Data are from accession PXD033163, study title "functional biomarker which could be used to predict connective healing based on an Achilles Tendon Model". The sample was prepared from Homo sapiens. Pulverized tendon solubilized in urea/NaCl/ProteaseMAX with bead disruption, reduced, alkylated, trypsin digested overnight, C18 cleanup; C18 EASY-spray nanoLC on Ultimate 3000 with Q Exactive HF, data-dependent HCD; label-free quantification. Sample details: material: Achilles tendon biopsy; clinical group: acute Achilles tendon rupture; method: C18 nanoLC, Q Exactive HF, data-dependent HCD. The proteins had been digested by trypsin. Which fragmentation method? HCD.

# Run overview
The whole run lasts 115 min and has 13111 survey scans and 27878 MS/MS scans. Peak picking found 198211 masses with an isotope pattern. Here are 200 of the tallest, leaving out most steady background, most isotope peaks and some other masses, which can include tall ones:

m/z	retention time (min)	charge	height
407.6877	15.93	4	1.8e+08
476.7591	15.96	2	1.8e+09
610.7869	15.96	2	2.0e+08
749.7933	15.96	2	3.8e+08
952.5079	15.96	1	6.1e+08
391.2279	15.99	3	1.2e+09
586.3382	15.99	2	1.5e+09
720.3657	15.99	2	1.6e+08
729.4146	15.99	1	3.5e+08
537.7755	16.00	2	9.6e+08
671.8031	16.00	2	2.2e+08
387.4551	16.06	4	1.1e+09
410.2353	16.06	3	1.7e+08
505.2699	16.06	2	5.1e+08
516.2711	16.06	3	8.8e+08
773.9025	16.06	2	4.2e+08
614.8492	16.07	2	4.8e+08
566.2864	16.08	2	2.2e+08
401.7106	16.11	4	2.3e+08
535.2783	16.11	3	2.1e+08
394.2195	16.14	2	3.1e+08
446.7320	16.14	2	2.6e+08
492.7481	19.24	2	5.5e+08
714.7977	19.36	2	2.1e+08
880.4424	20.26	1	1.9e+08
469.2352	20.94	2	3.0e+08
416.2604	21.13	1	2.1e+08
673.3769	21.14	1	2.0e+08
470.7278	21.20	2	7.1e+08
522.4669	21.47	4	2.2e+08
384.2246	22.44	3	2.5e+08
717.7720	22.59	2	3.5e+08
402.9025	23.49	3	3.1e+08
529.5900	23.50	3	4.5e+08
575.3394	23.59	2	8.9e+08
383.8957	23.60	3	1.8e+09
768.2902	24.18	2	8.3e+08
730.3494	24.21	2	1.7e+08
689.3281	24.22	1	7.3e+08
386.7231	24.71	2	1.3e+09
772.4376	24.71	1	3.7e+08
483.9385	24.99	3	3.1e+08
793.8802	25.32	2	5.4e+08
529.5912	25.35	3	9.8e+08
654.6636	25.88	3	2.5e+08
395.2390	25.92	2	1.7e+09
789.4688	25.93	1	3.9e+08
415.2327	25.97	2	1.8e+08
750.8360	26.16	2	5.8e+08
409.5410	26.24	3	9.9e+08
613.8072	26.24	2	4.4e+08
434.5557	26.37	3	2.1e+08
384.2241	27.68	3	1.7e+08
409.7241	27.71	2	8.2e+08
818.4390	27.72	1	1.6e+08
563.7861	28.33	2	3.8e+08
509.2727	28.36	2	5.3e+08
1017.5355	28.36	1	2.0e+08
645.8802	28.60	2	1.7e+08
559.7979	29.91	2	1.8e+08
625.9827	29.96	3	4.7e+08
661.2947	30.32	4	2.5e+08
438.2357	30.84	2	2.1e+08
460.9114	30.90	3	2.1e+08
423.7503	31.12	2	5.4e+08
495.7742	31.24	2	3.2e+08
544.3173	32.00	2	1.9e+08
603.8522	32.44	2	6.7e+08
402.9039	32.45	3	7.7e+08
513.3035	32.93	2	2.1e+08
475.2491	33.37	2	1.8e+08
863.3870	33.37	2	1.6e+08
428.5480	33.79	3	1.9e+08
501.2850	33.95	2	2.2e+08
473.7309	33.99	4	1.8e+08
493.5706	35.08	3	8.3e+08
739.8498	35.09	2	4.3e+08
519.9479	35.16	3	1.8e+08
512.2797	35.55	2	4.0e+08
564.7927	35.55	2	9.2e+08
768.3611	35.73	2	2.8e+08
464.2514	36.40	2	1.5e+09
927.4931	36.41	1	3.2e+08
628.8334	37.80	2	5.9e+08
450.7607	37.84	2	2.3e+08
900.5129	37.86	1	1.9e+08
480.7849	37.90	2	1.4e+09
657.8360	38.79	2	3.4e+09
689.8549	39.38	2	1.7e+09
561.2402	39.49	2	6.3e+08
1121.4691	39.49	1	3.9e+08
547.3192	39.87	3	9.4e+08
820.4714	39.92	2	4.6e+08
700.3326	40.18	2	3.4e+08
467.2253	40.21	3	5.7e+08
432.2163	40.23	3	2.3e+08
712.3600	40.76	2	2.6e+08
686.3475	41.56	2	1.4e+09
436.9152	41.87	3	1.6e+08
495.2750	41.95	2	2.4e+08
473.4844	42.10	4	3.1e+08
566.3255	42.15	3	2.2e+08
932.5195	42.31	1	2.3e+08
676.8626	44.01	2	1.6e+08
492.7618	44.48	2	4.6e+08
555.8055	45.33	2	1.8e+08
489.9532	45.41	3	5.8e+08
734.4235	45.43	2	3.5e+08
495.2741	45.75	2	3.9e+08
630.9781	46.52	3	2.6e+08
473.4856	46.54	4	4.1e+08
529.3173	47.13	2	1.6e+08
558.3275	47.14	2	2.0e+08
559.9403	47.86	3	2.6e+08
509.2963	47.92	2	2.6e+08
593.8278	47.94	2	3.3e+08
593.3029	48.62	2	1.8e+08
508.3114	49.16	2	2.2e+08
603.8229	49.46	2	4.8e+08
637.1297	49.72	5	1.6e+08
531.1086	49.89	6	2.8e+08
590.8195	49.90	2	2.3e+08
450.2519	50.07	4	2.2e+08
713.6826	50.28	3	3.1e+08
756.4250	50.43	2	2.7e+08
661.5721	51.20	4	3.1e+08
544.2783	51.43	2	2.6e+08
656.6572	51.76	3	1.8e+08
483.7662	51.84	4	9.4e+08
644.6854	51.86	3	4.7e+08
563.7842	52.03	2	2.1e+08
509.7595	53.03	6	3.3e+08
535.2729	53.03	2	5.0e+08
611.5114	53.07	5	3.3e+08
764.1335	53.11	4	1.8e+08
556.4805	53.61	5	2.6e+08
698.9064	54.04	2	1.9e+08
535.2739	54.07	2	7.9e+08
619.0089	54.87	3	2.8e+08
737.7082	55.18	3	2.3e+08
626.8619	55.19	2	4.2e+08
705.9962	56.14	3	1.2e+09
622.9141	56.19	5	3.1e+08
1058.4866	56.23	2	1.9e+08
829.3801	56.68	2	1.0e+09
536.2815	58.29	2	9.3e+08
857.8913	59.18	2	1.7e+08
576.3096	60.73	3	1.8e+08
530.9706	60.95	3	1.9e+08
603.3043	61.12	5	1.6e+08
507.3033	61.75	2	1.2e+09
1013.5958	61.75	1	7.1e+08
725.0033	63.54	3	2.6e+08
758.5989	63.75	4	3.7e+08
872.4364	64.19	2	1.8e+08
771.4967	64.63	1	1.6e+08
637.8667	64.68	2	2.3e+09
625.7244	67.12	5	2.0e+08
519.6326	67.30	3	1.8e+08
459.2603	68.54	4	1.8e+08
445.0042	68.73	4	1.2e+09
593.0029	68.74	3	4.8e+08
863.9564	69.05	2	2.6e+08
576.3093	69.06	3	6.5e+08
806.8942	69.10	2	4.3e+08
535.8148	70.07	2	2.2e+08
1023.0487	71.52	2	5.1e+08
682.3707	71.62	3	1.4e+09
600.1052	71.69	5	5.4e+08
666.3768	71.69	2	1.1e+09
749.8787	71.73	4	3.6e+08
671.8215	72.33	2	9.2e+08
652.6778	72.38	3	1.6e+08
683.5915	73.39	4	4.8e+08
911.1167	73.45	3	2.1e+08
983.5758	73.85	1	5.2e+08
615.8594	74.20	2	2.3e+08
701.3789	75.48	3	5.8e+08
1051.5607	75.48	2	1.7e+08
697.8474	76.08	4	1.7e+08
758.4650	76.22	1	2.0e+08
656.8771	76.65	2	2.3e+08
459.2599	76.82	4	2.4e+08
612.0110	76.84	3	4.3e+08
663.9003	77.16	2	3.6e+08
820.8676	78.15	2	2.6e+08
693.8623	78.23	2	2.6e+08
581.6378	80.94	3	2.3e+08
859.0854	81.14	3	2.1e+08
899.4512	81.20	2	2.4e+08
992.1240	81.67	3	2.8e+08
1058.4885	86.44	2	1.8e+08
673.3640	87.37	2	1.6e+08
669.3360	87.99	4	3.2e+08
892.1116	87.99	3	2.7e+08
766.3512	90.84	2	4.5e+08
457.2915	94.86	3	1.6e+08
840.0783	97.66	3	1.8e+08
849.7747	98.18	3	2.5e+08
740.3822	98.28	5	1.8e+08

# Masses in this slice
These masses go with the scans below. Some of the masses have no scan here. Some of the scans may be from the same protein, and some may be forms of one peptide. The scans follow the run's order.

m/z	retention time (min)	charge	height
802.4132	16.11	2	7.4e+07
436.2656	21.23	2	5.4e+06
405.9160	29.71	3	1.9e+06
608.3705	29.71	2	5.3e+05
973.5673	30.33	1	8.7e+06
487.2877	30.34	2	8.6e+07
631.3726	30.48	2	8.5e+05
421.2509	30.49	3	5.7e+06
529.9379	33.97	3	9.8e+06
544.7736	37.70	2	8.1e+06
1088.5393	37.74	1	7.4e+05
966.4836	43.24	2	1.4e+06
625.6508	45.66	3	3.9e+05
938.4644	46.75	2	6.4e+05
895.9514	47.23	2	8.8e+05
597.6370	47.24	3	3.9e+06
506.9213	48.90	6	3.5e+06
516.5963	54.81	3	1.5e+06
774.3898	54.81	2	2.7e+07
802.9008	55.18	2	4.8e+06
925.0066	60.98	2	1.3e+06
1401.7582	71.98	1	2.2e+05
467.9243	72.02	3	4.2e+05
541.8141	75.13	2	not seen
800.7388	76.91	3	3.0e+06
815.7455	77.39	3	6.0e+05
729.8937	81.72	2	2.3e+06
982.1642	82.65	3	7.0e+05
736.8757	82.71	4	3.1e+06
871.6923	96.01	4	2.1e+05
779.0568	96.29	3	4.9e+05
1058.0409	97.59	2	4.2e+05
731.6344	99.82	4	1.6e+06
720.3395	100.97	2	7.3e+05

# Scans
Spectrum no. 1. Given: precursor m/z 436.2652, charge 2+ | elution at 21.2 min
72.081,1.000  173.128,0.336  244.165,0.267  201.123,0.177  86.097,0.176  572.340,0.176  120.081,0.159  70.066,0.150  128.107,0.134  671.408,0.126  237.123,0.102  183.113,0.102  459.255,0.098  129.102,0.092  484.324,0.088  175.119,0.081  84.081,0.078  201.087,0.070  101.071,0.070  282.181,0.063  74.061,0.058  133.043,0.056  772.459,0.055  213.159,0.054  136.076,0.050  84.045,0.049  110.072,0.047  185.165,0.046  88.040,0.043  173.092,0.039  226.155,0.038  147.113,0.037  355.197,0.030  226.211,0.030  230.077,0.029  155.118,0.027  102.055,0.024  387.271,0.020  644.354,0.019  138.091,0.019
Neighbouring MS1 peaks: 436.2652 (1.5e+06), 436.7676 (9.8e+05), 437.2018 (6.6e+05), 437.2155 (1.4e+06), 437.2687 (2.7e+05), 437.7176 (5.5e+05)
Proposed sequence: TVVPKAQ[Deamidated]K
Certainty: long shot, 35%
Other possibilities: something unlisted, likely, 65%
Fragment matches: imm(P) = 70.066, imm(V) = 72.081, a1 = 74.061, imm(K-NH3) = 84.081, y1-H2O = 129.102, y1 = 147.113, internal AQ[Deamidated]-CO = 173.092, a2 = 173.128, b2-H2O = 183.113, internal AQ[Deamidated] = 201.087, b2 = 201.123, internal PK = 226.155, b3-H2O = 282.181, y5 = 572.340, y6 = 671.408

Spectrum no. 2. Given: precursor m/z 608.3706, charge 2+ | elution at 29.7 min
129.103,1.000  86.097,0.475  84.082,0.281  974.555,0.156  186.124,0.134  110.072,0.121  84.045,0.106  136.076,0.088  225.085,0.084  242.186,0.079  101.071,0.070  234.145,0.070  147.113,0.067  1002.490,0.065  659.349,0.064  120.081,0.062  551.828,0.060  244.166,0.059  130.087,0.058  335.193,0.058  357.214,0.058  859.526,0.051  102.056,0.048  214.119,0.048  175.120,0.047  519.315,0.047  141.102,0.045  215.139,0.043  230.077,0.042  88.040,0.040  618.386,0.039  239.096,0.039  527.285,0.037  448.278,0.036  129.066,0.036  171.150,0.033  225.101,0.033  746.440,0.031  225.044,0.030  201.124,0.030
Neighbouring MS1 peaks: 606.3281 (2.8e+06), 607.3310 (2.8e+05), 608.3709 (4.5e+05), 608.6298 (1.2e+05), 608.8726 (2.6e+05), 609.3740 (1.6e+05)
Proposed sequence: IKN[Deamidated]LQVALTSK
Certainty: near certain, 99%
Fragment matches: imm(Q-NH3) = 84.045, imm(K-NH3) = 84.082, imm(L/I) = 86.097, imm(Q) = 101.071, y1-H2O = 129.103, y1-NH3 = 130.087, y1 = 147.113, y2 = 234.145, b2 = 242.186, y3 = 335.193, b3 = 357.214, y4 = 448.278, y5 = 519.315, y10 2+ = 551.828, y6 = 618.386, y7 = 746.440, y8 = 859.526, y9 = 974.555

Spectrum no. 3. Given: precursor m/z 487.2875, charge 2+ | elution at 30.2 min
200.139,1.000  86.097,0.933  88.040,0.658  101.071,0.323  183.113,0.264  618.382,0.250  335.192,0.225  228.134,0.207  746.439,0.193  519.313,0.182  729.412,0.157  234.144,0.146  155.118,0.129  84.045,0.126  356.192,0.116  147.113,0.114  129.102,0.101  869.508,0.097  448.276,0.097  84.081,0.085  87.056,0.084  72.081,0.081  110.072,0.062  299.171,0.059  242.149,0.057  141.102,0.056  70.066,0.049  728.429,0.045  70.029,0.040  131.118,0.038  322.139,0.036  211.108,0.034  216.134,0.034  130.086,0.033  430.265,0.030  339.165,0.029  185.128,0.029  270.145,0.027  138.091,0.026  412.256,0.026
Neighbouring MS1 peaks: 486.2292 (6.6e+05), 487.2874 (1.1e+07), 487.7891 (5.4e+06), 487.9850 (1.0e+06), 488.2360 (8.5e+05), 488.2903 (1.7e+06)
Relative to scan 2, this peptide measures about 242.17 Da lighter. The peaks in common include scan 2's y1, y2, y3, y4, y5, y6 and y7.
Proposed sequence: NLQVALTSK
Certainty: near certain, 99%
Fragment matches: imm(V) = 72.081, imm(Q-NH3) = 84.045, imm(K-NH3) = 84.081, imm(L/I) = 86.097, a1 = 87.056, imm(Q) = 101.071, y1-H2O = 129.102, y1-NH3 = 130.086, y1 = 147.113, internal AL = 185.128, a2 = 200.139, b2-NH3 = 211.108, y2-H2O = 216.134, b2 = 228.134, y2 = 234.144, internal LQ = 242.149, internal QVA = 299.171, y3 = 335.192, b3-NH3 = 339.165, b3 = 356.192, internal LQVA = 412.256, y8 2+ = 430.265, y4 = 448.276, y5 = 519.313, y6 = 618.382, y7-H2O = 728.429, y7-NH3 = 729.412, y7 = 746.439

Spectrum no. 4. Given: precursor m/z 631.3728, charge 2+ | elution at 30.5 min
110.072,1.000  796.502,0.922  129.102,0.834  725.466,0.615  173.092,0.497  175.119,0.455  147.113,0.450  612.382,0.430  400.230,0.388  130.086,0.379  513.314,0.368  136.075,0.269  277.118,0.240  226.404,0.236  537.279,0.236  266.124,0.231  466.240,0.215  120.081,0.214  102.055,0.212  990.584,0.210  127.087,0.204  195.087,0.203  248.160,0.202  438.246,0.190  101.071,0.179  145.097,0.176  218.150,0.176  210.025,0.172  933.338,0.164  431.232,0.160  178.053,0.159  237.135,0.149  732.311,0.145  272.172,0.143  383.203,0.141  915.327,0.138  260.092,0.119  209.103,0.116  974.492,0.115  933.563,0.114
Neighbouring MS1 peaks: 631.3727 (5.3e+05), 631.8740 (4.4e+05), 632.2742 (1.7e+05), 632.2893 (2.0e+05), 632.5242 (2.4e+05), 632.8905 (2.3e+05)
Proposed sequence: TAVGHALVLPAGR
Certainty: near certain, 99%
Fragment matches: imm(H) = 110.072, a2 = 145.097, b2 = 173.092, y1 = 175.119, internal GH = 195.087, internal HA = 209.103, internal GHA = 266.124, y4-NH3 = 383.203, y4 = 400.230, a5 = 438.246, b5 = 466.240, y5 = 513.314, b6 = 537.279, y6 = 612.382, y7 = 725.466, y8 = 796.502, y9 = 933.563, y10 = 990.584

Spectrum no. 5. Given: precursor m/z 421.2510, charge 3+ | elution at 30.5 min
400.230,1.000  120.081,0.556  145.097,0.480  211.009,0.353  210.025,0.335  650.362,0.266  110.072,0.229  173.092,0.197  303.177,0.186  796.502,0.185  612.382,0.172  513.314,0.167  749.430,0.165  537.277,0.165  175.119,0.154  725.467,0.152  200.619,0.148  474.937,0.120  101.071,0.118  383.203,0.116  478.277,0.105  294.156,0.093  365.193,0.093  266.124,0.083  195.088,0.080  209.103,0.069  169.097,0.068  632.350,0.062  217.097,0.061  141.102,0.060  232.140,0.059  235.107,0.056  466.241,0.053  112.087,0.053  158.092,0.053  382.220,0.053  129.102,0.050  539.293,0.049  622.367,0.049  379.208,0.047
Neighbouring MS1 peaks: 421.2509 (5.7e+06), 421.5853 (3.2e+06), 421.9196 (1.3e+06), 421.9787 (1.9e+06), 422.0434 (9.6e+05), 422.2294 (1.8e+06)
The same neutral mass as scan 4, at another charge and at about the same time. Recurring here: scan 4's b5, b6, y1, y4, y5, y6, y7 and y8.
Proposed sequence: TAVGHALVLPAGR
Certainty: near certain, 99%
Fragment matches: imm(H) = 110.072, imm(R-NH3) = 112.087, internal PA-CO = 141.102, a2 = 145.097, y1-NH3 = 158.092, internal PA = 169.097, b2 = 173.092, y1 = 175.119, internal GH = 195.088, y4 2+ = 200.619, internal HA = 209.103, y2 = 232.140, internal GHA = 266.124, internal VGH = 294.156, y3 = 303.177, internal AVGH = 365.193, internal GHAL = 379.208, y4-H2O = 382.220, y4-NH3 = 383.203, y4 = 400.230, b5 = 466.241, y5 = 513.314, b6 = 537.277, y6 = 612.382, a7 = 622.367, b7-H2O = 632.350, b7 = 650.362, y7 = 725.467, b8 = 749.430, y8 = 796.502

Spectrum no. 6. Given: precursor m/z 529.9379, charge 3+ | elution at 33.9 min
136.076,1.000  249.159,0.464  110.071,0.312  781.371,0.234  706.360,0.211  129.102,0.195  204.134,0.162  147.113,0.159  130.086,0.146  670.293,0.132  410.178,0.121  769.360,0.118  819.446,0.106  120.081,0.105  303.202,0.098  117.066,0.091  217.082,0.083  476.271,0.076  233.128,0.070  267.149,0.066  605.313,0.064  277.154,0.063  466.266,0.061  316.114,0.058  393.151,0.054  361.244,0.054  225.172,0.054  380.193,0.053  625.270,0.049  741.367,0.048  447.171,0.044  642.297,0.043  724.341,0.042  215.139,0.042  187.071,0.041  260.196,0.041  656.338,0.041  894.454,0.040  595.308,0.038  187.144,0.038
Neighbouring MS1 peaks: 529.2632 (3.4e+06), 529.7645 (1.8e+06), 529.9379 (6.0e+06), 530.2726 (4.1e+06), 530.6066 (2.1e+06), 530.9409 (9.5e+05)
Proposed sequence: [Carbamidomethyl]-SQHPYVLTEDTLK
Certainty: toss-up, 60%
Other possibilities: SQH[Carbamidomethyl]PYVLTEDTLK, long shot, 15%; something unlisted, long shot, 25%
The fragments leave the site open.
Fragment matches, taking the likeliest candidate: imm(H) = 110.071, a1 = 117.066, y1-H2O = 129.102, y1-NH3 = 130.086, imm(Y) = 136.076, y1 = 147.113, internal LT-CO = 187.144, internal LT = 215.139, internal DT = 217.082, y2 = 260.196, y3 = 361.244, b3-NH3 = 393.151, b3 = 410.178, internal TEDT = 447.171, y4 = 476.271, y5 = 605.313, a5 = 642.297, b5 = 670.293, y6 = 706.360, a6 = 741.367, b6 = 769.360, y7 = 819.446

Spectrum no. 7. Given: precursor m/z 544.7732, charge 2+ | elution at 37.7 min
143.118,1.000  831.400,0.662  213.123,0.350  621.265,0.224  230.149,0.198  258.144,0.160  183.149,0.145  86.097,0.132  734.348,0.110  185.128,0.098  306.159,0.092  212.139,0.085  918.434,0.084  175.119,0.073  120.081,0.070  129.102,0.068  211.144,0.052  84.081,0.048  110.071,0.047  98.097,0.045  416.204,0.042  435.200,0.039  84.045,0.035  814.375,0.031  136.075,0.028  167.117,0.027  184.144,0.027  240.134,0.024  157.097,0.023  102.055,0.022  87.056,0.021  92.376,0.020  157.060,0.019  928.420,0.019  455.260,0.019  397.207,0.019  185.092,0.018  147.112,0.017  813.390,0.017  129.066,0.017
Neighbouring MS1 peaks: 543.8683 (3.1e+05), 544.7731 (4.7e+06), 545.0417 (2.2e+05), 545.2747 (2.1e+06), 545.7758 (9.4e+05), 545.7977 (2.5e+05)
Proposed sequence: [Carbamidomethyl]-LSPLGEEMR
Certainty: very likely, 85%
Other possibilities: something unlisted, long shot, 15%
Fragment matches: imm(E-H2O) = 84.045, imm(L/I) = 86.097, imm(E) = 102.055, a1 = 143.118, internal SP-CO = 157.097, y1 = 175.119, internal PL-CO = 183.149, internal SP = 185.092, internal PL = 211.144, a2 = 230.149, b2-H2O = 240.134, b2 = 258.144, y2 = 306.159, internal PLGE = 397.207, y7 2+ = 416.204, y3 = 435.200, y5 = 621.265, y6 = 734.348, y7-H2O = 813.390, y7-NH3 = 814.375, y7 = 831.400, y8 = 918.434

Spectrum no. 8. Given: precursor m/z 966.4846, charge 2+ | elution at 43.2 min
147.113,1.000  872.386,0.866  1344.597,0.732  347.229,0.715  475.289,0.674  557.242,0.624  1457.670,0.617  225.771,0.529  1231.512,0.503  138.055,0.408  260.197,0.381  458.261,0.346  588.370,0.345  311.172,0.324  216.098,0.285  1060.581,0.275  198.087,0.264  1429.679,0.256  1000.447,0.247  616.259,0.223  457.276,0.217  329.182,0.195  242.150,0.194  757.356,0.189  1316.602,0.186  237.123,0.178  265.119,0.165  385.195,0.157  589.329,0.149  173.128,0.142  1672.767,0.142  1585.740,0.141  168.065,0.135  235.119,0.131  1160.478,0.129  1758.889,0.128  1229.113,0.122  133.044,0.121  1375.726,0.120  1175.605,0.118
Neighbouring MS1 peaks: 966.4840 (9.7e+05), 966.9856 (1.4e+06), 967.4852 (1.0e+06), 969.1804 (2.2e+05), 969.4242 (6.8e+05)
Proposed sequence: [Carbamidomethyl]-GNRGDSIDQC[Carbamidomethyl]ALIQSIK
Certainty: likely, 65%
Other possibilities: something unlisted, long shot, 35%
Fragment matches: imm(C(cam)) = 133.044, y1 = 147.113, internal QS-H2O = 198.087, internal QS = 216.098, internal IQ = 242.150, y2 = 260.197, internal IQS-H2O = 311.172, internal IQS = 329.182, y3 = 347.229, b3 = 385.195, y4-H2O = 457.276, y4-NH3 = 458.261, y4 = 475.289, b5 = 557.242, y5 = 588.370, b11 2+ = 616.259, b7 = 757.356, b8 = 872.386, b9 = 1000.447, y9 = 1060.581, b10 = 1160.478, y10 = 1175.605, b11 = 1231.512, a12 = 1316.602, b12 = 1344.597, y12 = 1375.726, a13 = 1429.679, b13 = 1457.670, b14 = 1585.740, b15 = 1672.767

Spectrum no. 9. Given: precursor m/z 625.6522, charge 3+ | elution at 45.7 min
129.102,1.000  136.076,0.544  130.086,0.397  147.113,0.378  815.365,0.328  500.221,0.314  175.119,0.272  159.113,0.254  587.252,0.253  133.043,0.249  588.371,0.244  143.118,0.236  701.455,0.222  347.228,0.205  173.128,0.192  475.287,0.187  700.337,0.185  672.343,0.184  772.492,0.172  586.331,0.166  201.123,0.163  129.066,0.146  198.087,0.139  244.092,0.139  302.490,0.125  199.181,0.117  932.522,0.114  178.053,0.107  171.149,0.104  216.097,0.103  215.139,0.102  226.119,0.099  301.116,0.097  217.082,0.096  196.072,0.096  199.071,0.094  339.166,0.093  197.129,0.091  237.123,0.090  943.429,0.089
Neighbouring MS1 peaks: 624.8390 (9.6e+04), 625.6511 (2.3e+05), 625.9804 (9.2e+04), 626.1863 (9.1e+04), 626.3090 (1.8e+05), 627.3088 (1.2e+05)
Proposed sequence: GNRGDSIDQC[Carbamidomethyl]ALIQSIK
Certainty: near certain, 99%
Fragment matches: y1-H2O = 129.102, y1-NH3 = 130.086, imm(C(cam)) = 133.043, y1 = 147.113, y3 = 347.228, y4 = 475.287, b5 = 500.221, b6 = 587.252, y5 = 588.371, a7 = 672.343, b7 = 700.337, y6 = 701.455, y7 = 772.492, b8 = 815.365, y8 = 932.522, b9 = 943.429

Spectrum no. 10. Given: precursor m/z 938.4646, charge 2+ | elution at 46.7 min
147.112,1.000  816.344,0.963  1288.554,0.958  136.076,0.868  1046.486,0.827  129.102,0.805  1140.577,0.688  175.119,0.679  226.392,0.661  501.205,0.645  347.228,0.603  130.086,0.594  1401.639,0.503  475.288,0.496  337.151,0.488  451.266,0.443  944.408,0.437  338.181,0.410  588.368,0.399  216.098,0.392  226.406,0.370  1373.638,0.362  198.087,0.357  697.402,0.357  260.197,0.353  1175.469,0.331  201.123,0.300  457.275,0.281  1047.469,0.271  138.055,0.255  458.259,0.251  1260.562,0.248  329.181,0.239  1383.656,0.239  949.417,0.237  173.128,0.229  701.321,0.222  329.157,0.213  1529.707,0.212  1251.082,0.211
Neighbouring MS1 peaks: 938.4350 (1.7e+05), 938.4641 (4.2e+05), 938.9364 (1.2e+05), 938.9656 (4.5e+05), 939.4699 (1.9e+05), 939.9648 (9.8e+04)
Relative to scan 9, this peptide measures about 0.98 Da heavier. Shared peaks include scan 9's y1, y3, y4 and y5. Moved by the same mass: that scan's b5 to 501.205, b7 to 701.321, b8 to 816.344, b9 to 944.408.
Proposed sequence: GN[Deamidated]RGDSIDQC[Carbamidomethyl]ALIQSIK
Certainty: very likely, 95%
Fragment matches: y1-H2O = 129.102, y1-NH3 = 130.086, y1 = 147.112, internal SI-CO = 173.128, internal QS-H2O = 198.087, internal SI = 201.123, internal QS = 216.098, y2 = 260.197, b3 = 329.157, internal IQS = 329.181, y3 = 347.228, y4-H2O = 457.275, y4-NH3 = 458.259, y4 = 475.288, b5 = 501.205, y5 = 588.368, b7 = 701.321, b8 = 816.344, b9 = 944.408, b11 = 1175.469, a12 = 1260.562, b12 = 1288.554, a13 = 1373.638, b13 = 1401.639, b14 = 1529.707

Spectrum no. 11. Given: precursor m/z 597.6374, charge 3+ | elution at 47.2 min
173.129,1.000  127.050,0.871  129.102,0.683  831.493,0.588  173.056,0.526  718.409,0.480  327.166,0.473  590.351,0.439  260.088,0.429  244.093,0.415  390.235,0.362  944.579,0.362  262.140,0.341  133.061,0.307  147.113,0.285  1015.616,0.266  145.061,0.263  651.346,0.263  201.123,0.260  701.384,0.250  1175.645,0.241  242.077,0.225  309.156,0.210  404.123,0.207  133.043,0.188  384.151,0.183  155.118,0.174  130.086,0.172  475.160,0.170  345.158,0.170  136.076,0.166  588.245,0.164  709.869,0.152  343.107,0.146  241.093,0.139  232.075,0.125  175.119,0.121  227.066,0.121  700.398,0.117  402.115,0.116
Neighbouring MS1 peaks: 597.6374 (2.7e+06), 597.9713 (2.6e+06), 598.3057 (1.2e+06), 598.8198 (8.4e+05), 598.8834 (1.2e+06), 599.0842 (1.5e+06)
Proposed sequence: GDSIDQC[Carbamidomethyl]ALIQSIKDK
Certainty: near certain, 99%
Fragment matches: y1-H2O = 129.102, y1-NH3 = 130.086, imm(C(cam)) = 133.043, a2 = 145.061, y1 = 147.113, b2 = 173.056, internal SI-CO = 173.129, internal SI = 201.123, internal C[Carbamidomethyl]A = 232.075, b3-H2O = 242.077, internal DQ = 244.093, b3 = 260.088, y2 = 262.140, internal C[Carbamidomethyl]AL = 345.158, y3 = 390.235, internal DQC[Carbamidomethyl] = 404.123, internal DQC[Carbamidomethyl]A = 475.160, y5 = 590.351, y6-H2O = 700.398, y6-NH3 = 701.384, y12 2+ = 709.869, y6 = 718.409, y7 = 831.493, y8 = 944.579, y9 = 1015.616, y10 = 1175.645

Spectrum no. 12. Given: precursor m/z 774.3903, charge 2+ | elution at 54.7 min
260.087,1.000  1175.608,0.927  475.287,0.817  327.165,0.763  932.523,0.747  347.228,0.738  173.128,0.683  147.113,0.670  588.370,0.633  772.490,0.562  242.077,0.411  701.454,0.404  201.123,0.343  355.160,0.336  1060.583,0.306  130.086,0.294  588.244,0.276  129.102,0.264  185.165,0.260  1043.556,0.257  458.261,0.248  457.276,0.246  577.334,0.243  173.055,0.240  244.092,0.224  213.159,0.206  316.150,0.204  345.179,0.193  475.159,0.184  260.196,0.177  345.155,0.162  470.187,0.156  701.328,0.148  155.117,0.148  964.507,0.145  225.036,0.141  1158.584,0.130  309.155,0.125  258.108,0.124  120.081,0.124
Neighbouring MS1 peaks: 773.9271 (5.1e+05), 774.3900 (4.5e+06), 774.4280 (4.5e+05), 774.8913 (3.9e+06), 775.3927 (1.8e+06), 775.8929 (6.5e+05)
Compared with scan 11, the neutral mass is about 243.12 Da lighter. The peaks in common include scan 11's b2, b3 and y1. Moved by the same mass: that scan's y5 to 347.228 (y3 here), y6 to 475.287 (y4 here), y7 to 588.370 (y5 here), y8 to 701.454 (y6 here), y9 to 772.490 (y7 here).
Proposed sequence: GDSIDQC[Carbamidomethyl]ALIQSIK
Certainty: near certain, 99%
Fragment matches: y1-H2O = 129.102, y1-NH3 = 130.086, y1 = 147.113, b2 = 173.055, internal SI-CO = 173.128, internal SI = 201.123, b3-H2O = 242.077, internal DQ = 244.092, b3 = 260.087, y2 = 260.196, internal DSI = 316.150, y3 = 347.228, b4-H2O = 355.160, y4-H2O = 457.276, y4-NH3 = 458.261, b5-H2O = 470.187, internal DQC[Carbamidomethyl]A = 475.159, y4 = 475.287, y5 = 588.370, y6 = 701.454, y7 = 772.490, y8 = 932.523, y9-NH3 = 1043.556, y9 = 1060.583, y10-NH3 = 1158.584, y10 = 1175.608

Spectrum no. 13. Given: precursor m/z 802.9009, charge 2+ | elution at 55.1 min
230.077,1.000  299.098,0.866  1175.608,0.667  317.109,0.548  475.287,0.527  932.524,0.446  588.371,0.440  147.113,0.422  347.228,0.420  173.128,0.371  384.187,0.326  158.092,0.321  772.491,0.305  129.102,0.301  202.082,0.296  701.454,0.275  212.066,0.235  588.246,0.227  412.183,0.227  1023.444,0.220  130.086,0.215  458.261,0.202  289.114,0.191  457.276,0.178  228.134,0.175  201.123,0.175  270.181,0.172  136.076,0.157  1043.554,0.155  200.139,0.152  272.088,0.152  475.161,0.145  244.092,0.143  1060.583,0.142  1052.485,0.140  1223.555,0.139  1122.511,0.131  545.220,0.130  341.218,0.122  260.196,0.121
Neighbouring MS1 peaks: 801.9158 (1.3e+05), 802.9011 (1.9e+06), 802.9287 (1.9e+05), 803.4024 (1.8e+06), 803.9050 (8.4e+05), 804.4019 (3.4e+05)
Relative to scan 12, the neutral mass is about 57.02 Da heavier. The peaks in common include that scan's y3, y4, y5, y6, y7, y8, y9 and y10. Shifted by that mass: scan 12's b2 to 230.077, b3 to 317.109.
Proposed sequence: [Carbamidomethyl]-GDSIDQC[Carbamidomethyl]ALIQSIK
Certainty: likely, 70%
Other possibilities: something unlisted, long shot, 30%
Fragment matches: y1-H2O = 129.102, y1-NH3 = 130.086, y1 = 147.113, internal SI-CO = 173.128, internal SI = 201.123, a2 = 202.082, b2-H2O = 212.066, b2 = 230.077, internal DQ = 244.092, y2 = 260.196, a3 = 289.114, b3-H2O = 299.098, b3 = 317.109, y3 = 347.228, b4-H2O = 412.183, y4-H2O = 457.276, y4-NH3 = 458.261, internal DQC[Carbamidomethyl]A = 475.161, y4 = 475.287, b5 = 545.220, y5 = 588.371, y6 = 701.454, y7 = 772.491, y8 = 932.524, y9-NH3 = 1043.554, y9 = 1060.583, y10 = 1175.608

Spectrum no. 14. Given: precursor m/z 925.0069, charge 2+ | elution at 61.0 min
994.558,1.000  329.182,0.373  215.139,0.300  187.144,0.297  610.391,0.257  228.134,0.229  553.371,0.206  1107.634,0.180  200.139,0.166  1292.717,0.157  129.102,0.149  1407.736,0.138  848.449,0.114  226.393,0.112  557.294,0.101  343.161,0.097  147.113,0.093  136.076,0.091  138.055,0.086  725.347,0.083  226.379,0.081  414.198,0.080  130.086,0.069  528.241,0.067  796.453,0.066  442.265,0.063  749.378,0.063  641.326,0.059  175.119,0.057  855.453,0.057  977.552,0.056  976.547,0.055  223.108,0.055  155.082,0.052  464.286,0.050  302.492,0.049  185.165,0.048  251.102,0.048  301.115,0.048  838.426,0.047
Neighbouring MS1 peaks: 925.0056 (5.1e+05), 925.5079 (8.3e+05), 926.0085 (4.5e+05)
Proposed sequence: TLNIN[Deamidated]GQIPTGEGPPLVK
Certainty: near certain, 99%
Fragment matches: y1-H2O = 129.102, y1-NH3 = 130.086, y1 = 147.113, internal GP = 155.082, a2 = 187.144, internal LN-CO = 200.139, b2 = 215.139, internal LN = 228.134, internal N[Deamidated]GQ = 301.115, b3 = 329.182, internal NIN[Deamidated] = 343.161, internal IN[Deamidated]GQ = 414.198, b4 = 442.265, y5 = 553.371, b5 = 557.294, y6 = 610.391, b7-NH3 = 725.347, y8 = 796.453, b8-NH3 = 838.426, b8 = 855.453, y10-H2O = 976.547, y10-H2O M+1 = 977.552, y10 = 994.558, y11 = 1107.634, y13 = 1292.717, y14 = 1407.736

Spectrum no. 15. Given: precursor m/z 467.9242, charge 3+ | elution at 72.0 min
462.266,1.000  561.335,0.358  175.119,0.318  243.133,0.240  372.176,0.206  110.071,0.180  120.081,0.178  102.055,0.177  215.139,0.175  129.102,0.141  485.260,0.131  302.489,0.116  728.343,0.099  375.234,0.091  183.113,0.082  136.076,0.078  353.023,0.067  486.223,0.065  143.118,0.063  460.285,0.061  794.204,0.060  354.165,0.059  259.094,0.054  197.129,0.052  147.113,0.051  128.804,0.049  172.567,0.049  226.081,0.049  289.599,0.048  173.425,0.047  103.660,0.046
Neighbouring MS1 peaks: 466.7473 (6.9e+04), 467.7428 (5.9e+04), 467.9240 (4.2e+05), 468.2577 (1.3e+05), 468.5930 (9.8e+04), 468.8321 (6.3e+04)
Proposed sequence: LEELENLVSSLR
Certainty: near certain, 99%
Fragment matches: imm(E) = 102.055, y1 = 175.119, a2 = 215.139, b2 = 243.133, internal EE = 259.094, b3-H2O = 354.165, b3 = 372.176, y3 = 375.234, y4 = 462.266, b4 = 485.260, y5 = 561.335, b6 = 728.343

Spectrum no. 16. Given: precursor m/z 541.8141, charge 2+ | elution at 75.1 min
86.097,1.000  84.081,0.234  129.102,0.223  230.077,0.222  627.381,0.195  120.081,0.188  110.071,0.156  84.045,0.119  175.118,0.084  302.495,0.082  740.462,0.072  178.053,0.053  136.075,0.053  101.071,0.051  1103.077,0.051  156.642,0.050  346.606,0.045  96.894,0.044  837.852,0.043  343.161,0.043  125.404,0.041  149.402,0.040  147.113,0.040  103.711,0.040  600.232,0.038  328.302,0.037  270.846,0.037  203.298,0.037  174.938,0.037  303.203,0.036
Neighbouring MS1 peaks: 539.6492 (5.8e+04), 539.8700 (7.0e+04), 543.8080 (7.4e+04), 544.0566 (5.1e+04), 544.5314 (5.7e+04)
Proposed sequence: DNLIPAAQLK
Certainty: very likely, 90%
Fragment matches: imm(Q-NH3) = 84.045, imm(K-NH3) = 84.081, imm(L/I) = 86.097, imm(Q) = 101.071, y1-H2O = 129.102, y1 = 147.113, b2 = 230.077, b3 = 343.161, y6 = 627.381, y7 = 740.462

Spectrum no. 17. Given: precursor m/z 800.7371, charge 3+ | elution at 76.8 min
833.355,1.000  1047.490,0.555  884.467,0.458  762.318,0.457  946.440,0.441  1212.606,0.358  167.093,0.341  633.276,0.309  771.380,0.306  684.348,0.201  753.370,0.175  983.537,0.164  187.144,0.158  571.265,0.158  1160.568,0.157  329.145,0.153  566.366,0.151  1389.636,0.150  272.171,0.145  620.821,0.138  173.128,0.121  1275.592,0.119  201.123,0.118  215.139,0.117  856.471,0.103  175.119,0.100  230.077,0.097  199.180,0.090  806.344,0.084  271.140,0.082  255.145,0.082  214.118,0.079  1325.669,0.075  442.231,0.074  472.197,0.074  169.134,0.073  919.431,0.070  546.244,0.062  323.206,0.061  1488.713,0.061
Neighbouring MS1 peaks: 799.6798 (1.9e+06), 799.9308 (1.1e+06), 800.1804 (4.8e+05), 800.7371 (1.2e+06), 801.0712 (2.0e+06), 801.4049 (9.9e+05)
Proposed sequence: M[Oxidation]RD[Dehydrated]VVLSIVNDLTIAESNC[Carbamidomethyl]PR
Certainty: toss-up, 50%
Other possibilities: M[Oxidation]RDVVLS[Dehydrated]IVNDLTIAESNC[Carbamidomethyl]PR, long shot, 35%; something unlisted, long shot, 15%
The fragments leave the site open.
Fragment matches, taking the likeliest candidate: internal LS-CO = 173.128, y1 = 175.119, internal LT-CO = 187.144, internal LS = 201.123, internal VN = 214.118, internal LT = 215.139, internal ND = 230.077, y2-NH3 = 255.145, y2 = 272.171, internal VND = 329.145, internal IVND = 442.231, y4 = 546.244, b11 2+ = 620.821, y5 = 633.276, y6 = 762.318, y7 = 833.355, b16 2+ = 884.467, y8 = 946.440, y9 = 1047.490, y10 = 1160.568, y11 = 1275.592, y12 = 1389.636, y13 = 1488.713

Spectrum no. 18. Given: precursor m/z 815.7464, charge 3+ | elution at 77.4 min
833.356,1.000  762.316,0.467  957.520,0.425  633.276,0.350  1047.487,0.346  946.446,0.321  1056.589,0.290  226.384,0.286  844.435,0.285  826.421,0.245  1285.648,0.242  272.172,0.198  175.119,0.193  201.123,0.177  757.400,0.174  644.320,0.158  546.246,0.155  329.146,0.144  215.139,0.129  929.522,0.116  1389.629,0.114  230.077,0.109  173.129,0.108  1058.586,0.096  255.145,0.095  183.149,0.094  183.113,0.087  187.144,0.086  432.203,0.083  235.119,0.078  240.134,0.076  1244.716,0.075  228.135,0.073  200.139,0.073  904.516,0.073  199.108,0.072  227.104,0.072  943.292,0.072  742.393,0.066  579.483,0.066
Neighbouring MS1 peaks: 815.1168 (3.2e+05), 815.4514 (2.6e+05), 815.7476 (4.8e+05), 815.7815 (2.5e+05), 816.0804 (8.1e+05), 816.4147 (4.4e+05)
Proposed sequence: [Carbamyl]-MRDVVLSIVNDLTIAESNC[Carbamidomethyl]PR
Certainty: likely, 80%
Other possibilities: something unlisted, long shot, 20%
Fragment matches: internal LS-CO = 173.129, y1 = 175.119, internal LS-H2O = 183.113, internal LT-CO = 187.144, internal LS = 201.123, internal LT = 215.139, internal ND = 230.077, y2-NH3 = 255.145, y2 = 272.172, internal VND = 329.146, y3 = 432.203, y4 = 546.246, y5 = 633.276, b5 = 644.320, b6 = 757.400, y6 = 762.316, b7-H2O = 826.421, y7 = 833.356, b7 = 844.435, a8 = 929.522, y8 = 946.446, b8 = 957.520, y9 = 1047.487, b9 = 1056.589, b11 = 1285.648, y12 = 1389.629

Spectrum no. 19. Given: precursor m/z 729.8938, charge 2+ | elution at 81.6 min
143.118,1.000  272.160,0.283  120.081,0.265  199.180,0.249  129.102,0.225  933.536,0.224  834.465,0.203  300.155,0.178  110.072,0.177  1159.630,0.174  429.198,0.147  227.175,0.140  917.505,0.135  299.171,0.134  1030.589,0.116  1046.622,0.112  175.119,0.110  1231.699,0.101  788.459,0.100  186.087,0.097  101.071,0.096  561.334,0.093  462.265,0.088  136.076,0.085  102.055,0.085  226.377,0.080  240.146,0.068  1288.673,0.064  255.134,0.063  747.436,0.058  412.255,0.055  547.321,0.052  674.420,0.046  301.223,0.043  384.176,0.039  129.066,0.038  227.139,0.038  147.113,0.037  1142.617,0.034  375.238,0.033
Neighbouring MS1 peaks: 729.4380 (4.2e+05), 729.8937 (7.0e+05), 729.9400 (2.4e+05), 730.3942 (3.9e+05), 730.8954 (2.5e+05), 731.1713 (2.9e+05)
Compared with scan 15, this peptide measures about 57.02 Da heavier. Shared peaks include scan 15's y1, y3, y4 and y5. Shifted by that mass: that scan's b2 to 300.155, b3 to 429.198.
Proposed sequence: [Carbamidomethyl]-LEELENLVSSLR
Certainty: very likely, 85%
Other possibilities: something unlisted, long shot, 15%
Fragment matches: imm(E) = 102.055, a1 = 143.118, y1 = 175.119, a2 = 272.160, b2 = 300.155, y3 = 375.238, b3 = 429.198, y4 = 462.265, y5 = 561.334, y6 = 674.420, y7 = 788.459, y8 = 917.505, y9 = 1030.589, y10 = 1159.630, y11 = 1288.673

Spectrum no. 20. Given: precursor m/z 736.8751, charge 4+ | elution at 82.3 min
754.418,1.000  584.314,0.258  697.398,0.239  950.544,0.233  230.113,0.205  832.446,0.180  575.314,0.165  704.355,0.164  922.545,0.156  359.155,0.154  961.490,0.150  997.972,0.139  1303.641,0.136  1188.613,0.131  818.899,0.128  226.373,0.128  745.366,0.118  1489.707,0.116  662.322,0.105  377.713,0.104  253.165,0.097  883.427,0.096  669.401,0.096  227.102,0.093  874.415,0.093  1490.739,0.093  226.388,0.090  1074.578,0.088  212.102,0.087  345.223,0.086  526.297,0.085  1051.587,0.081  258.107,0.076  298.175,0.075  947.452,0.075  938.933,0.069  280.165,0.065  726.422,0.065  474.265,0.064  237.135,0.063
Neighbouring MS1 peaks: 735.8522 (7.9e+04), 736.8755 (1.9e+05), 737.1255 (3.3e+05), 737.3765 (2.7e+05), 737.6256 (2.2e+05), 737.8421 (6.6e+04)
Proposed sequence: [Carbamidomethyl]-LREQLGPVTQEFWDNLEKETEGLR
Certainty: toss-up, 60%
Other possibilities: LRE[Carbamidomethyl]QLGPVTQEFWDNLEKETEGLR, long shot, 10%; something unlisted, long shot, 30%
The fragments leave the site open.
Fragment matches, taking the likeliest candidate: internal TQ-H2O = 212.102, internal TQ = 230.113, internal EQ = 258.107, internal PVT-H2O = 280.165, internal PVT = 298.175, y3 = 345.223, internal TQE = 359.155, b6 2+ = 377.713, y4 = 474.265, b9 2+ = 526.297, y5 = 575.314, b4 = 584.314, a5 = 669.401, b5 = 697.398, y6 = 704.355, a6 = 726.422, y12 2+ = 745.366, b6 = 754.418, y13 2+ = 818.899, y7 = 832.446, y14-H2O 2+ = 874.415, y14 2+ = 883.427, a8 = 922.545, y15-NH3 2+ = 938.933, y15 2+ = 947.452, b8 = 950.544, y8 = 961.490, y16 2+ = 997.972, b9 = 1051.587, y9 = 1074.578, y10 = 1188.613, y11 = 1303.641, y12 = 1489.707

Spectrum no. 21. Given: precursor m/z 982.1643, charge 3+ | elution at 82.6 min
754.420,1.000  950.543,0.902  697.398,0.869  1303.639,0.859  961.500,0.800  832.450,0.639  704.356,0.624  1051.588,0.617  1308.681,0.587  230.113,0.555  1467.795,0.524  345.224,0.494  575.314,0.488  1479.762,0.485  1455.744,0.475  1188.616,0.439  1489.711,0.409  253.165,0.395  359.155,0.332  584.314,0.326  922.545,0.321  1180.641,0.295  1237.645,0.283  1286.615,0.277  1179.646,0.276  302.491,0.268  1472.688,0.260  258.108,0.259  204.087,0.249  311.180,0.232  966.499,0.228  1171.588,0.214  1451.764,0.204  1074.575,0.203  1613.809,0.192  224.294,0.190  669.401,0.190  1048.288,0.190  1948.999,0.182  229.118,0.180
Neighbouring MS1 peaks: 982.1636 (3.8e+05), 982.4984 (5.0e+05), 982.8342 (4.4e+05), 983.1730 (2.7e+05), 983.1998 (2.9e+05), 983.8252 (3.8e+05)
Proposed sequence: LRE[Carbamidomethyl]QLGPVTQEFWDNLEKETEGLR
Certainty: long shot, 35%
Other possibilities: [Carbamidomethyl]-LREQLGPVTQEFWDNLEKETEGLR, long shot, 25%; something unlisted, toss-up, 40%
The fragments leave the site open.
Fragment matches, taking the likeliest candidate: internal TQ = 230.113, b2-NH3 = 253.165, internal QE = 258.108, y3 = 345.224, internal TQE = 359.155, y5 = 575.314, b4 = 584.314, a5 = 669.401, b5 = 697.398, y6 = 704.356, b6 = 754.420, y7 = 832.450, a8 = 922.545, b8 = 950.543, y8 = 961.500, b9 = 1051.588, y9 = 1074.575, y10-NH3 = 1171.588, b10 = 1179.646, b10 M+1 = 1180.641, y10 = 1188.616, y11-NH3 = 1286.615, y11 = 1303.639, b11 = 1308.681, b12 = 1455.744, y12-NH3 = 1472.688, y12 = 1489.711

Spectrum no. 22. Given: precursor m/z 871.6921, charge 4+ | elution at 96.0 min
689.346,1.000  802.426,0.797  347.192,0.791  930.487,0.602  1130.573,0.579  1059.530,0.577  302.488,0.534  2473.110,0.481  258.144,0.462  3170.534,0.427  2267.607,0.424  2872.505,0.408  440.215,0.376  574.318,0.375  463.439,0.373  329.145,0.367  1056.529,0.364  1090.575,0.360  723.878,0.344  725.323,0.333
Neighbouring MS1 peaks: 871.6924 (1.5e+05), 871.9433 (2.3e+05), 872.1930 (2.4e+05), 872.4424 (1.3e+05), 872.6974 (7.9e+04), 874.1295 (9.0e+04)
Proposed sequence: GFM[Oxidation]YDRPLRLNLLDLDYELAEQLDNIAEK
Certainty: very likely, 90%
Fragment matches: y2-H2O = 258.144, internal AEQ = 329.145, y3 = 347.192, y5 = 574.318, y6 = 689.346, y7 = 802.426, y8 = 930.487, b17 2+ = 1056.529, y9 = 1059.530, y10 = 1130.573

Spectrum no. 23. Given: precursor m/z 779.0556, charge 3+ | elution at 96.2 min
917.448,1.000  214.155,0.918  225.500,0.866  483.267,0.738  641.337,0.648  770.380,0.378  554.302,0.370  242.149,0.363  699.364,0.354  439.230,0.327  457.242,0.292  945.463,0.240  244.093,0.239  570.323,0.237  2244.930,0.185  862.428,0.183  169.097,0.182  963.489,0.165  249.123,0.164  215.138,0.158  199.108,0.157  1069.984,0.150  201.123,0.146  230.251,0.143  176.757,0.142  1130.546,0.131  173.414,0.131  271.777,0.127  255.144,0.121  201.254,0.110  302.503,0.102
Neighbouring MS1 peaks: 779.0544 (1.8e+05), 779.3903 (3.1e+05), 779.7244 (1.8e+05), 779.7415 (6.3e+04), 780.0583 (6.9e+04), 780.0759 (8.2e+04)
Proposed sequence: [Carbamidomethyl]-ALGSAIEYTIENVFESAPNPR
Certainty: likely, 70%
Other possibilities: something unlisted, long shot, 30%
Fragment matches: internal AP = 169.097, a2 = 214.155, internal TI = 215.138, b2 = 242.149, internal EN = 244.093, y2-NH3 = 255.144, b5-H2O = 439.230, b5 = 457.242, y4 = 483.267, y5 = 554.302, b6 = 570.323, y6 = 641.337, b7 = 699.364, y7 = 770.380, b8 = 862.428, y8 = 917.448, b9-H2O = 945.463, b9 = 963.489, y10 = 1130.546

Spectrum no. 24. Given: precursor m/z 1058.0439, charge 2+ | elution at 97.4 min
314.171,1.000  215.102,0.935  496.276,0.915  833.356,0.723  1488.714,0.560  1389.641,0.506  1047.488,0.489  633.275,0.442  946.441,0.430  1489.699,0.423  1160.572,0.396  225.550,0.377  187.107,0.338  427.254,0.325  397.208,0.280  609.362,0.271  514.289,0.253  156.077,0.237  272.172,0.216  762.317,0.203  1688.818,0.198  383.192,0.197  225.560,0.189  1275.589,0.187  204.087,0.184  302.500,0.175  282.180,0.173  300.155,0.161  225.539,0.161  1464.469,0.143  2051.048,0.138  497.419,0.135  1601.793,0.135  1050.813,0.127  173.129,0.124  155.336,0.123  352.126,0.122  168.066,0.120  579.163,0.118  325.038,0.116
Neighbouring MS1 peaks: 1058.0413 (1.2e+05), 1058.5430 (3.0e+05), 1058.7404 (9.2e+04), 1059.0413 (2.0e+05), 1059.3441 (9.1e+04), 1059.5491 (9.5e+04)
Proposed sequence: DVVLSIVNDLTIAESNC[Carbamidomethyl]PR
Certainty: near certain, 99%
Fragment matches: a2 = 187.107, b2 = 215.102, y2 = 272.172, b3 = 314.171, b4 = 427.254, b5-H2O = 496.276, b5 = 514.289, b6-H2O = 609.362, y5 = 633.275, y6 = 762.317, y7 = 833.356, y8 = 946.441, y9 = 1047.488, y10 = 1160.572, y11 = 1275.589, y12 = 1389.641, y13 = 1488.714, y14 = 1601.793, y15 = 1688.818

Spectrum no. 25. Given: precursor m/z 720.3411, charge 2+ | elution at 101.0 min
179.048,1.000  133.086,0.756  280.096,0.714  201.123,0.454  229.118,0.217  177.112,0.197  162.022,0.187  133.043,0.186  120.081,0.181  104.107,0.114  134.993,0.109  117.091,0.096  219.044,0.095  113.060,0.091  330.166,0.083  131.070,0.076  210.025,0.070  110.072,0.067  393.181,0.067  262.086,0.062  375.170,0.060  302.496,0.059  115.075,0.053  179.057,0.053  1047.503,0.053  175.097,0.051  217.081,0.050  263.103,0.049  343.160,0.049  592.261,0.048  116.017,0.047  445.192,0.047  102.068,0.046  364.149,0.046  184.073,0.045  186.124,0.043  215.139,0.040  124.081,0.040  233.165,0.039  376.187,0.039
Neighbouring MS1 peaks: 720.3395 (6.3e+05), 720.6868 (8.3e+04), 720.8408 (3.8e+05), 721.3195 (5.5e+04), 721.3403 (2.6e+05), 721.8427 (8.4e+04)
Proposed sequence: DLTDFLENVLTC[Carbamidomethyl]
Certainty: near certain, 99%
Fragment matches: imm(F) = 120.081, imm(C(cam)) = 133.043, y1 = 179.048, a2 = 201.123, internal LT = 215.139, internal TD = 217.081, b2 = 229.118, y2-H2O = 262.086, internal DF = 263.103, y2 = 280.096, b3 = 330.166, internal ENV = 343.160, internal TDF = 364.149, y3-H2O = 375.170, internal DFL = 376.187, y3 = 393.181, b4 = 445.192, b5 = 592.261, b9 = 1047.503

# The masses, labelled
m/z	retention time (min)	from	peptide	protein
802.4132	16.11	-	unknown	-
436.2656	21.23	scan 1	TVVPKAQ[Deamidated]K (only a guess)	EPB41, if the peptide is right
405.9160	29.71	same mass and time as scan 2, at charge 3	IKN[Deamidated]LQVALTSK	COL6A3
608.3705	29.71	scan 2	IKN[Deamidated]LQVALTSK	COL6A3
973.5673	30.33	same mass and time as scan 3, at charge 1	NLQVALTSK	COL6A3
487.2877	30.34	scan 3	NLQVALTSK	COL6A3
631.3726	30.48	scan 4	TAVGHALVLPAGR	COL6A3
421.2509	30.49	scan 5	TAVGHALVLPAGR	COL6A3
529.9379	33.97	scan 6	[Carbamidomethyl]-SQHPYVLTEDTLK (uncertain)	COL6A3, if the peptide is right
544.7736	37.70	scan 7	[Carbamidomethyl]-LSPLGEEMR	APOA1
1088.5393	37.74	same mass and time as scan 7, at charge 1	[Carbamidomethyl]-LSPLGEEMR	APOA1
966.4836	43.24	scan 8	[Carbamidomethyl]-GNRGDSIDQC[Carbamidomethyl]ALIQSIK (uncertain)	COL6A3, if the peptide is right
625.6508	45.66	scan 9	GNRGDSIDQC[Carbamidomethyl]ALIQSIK	COL6A3
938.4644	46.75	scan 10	GN[Deamidated]RGDSIDQC[Carbamidomethyl]ALIQSIK	COL6A3
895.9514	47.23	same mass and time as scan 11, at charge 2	GDSIDQC[Carbamidomethyl]ALIQSIKDK	COL6A3
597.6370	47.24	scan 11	GDSIDQC[Carbamidomethyl]ALIQSIKDK	COL6A3
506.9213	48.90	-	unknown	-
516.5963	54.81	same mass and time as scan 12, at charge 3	GDSIDQC[Carbamidomethyl]ALIQSIK	COL6A3
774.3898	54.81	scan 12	GDSIDQC[Carbamidomethyl]ALIQSIK	COL6A3
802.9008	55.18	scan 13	[Carbamidomethyl]-GDSIDQC[Carbamidomethyl]ALIQSIK (uncertain)	COL6A3, if the peptide is right
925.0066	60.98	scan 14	TLNIN[Deamidated]GQIPTGEGPPLVK	EPB41
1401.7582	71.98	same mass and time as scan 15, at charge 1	LEELENLVSSLR	TNC
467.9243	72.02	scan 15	LEELENLVSSLR	TNC
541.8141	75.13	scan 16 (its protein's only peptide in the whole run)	DNLIPAAQLK	DLL4 (rests on one peptide)
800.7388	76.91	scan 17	M[Oxidation]RD[Dehydrated]VVLSIVNDLTIAESNC[Carbamidomethyl]PR (site uncertain)	COL6A3
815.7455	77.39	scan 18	[Carbamyl]-MRDVVLSIVNDLTIAESNC[Carbamidomethyl]PR (uncertain)	COL6A3, if the peptide is right
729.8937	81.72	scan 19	[Carbamidomethyl]-LEELENLVSSLR	TNC
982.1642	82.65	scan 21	LRE[Carbamidomethyl]QLGPVTQEFWDNLEKETEGLR (only a guess)	APOA1, if the peptide is right
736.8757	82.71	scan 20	[Carbamidomethyl]-LREQLGPVTQEFWDNLEKETEGLR (uncertain)	APOA1, if the peptide is right
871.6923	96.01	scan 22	GFM[Oxidation]YDRPLRLNLLDLDYELAEQLDNIAEK	COL6A3
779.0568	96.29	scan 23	[Carbamidomethyl]-ALGSAIEYTIENVFESAPNPR (uncertain)	COL6A3, if the peptide is right
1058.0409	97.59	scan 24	DVVLSIVNDLTIAESNC[Carbamidomethyl]PR	COL6A3
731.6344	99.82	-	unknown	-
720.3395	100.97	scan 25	DLTDFLENVLTC[Carbamidomethyl]	COL6A3

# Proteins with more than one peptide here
- Scans 2, 3, 4, 5, 9, 10, 11, 12, 17, 22, 24 and 25: 10 peptides of Collagen alpha-3(VI) chain (COL6A3, P12111). These scans cover residues 1999-2027, 2368-2386, 2421-2441, 2473-2483 and 2560-2584 of its 3177 residues. Scans 6, 8, 13, 18 and 23 may belong here too.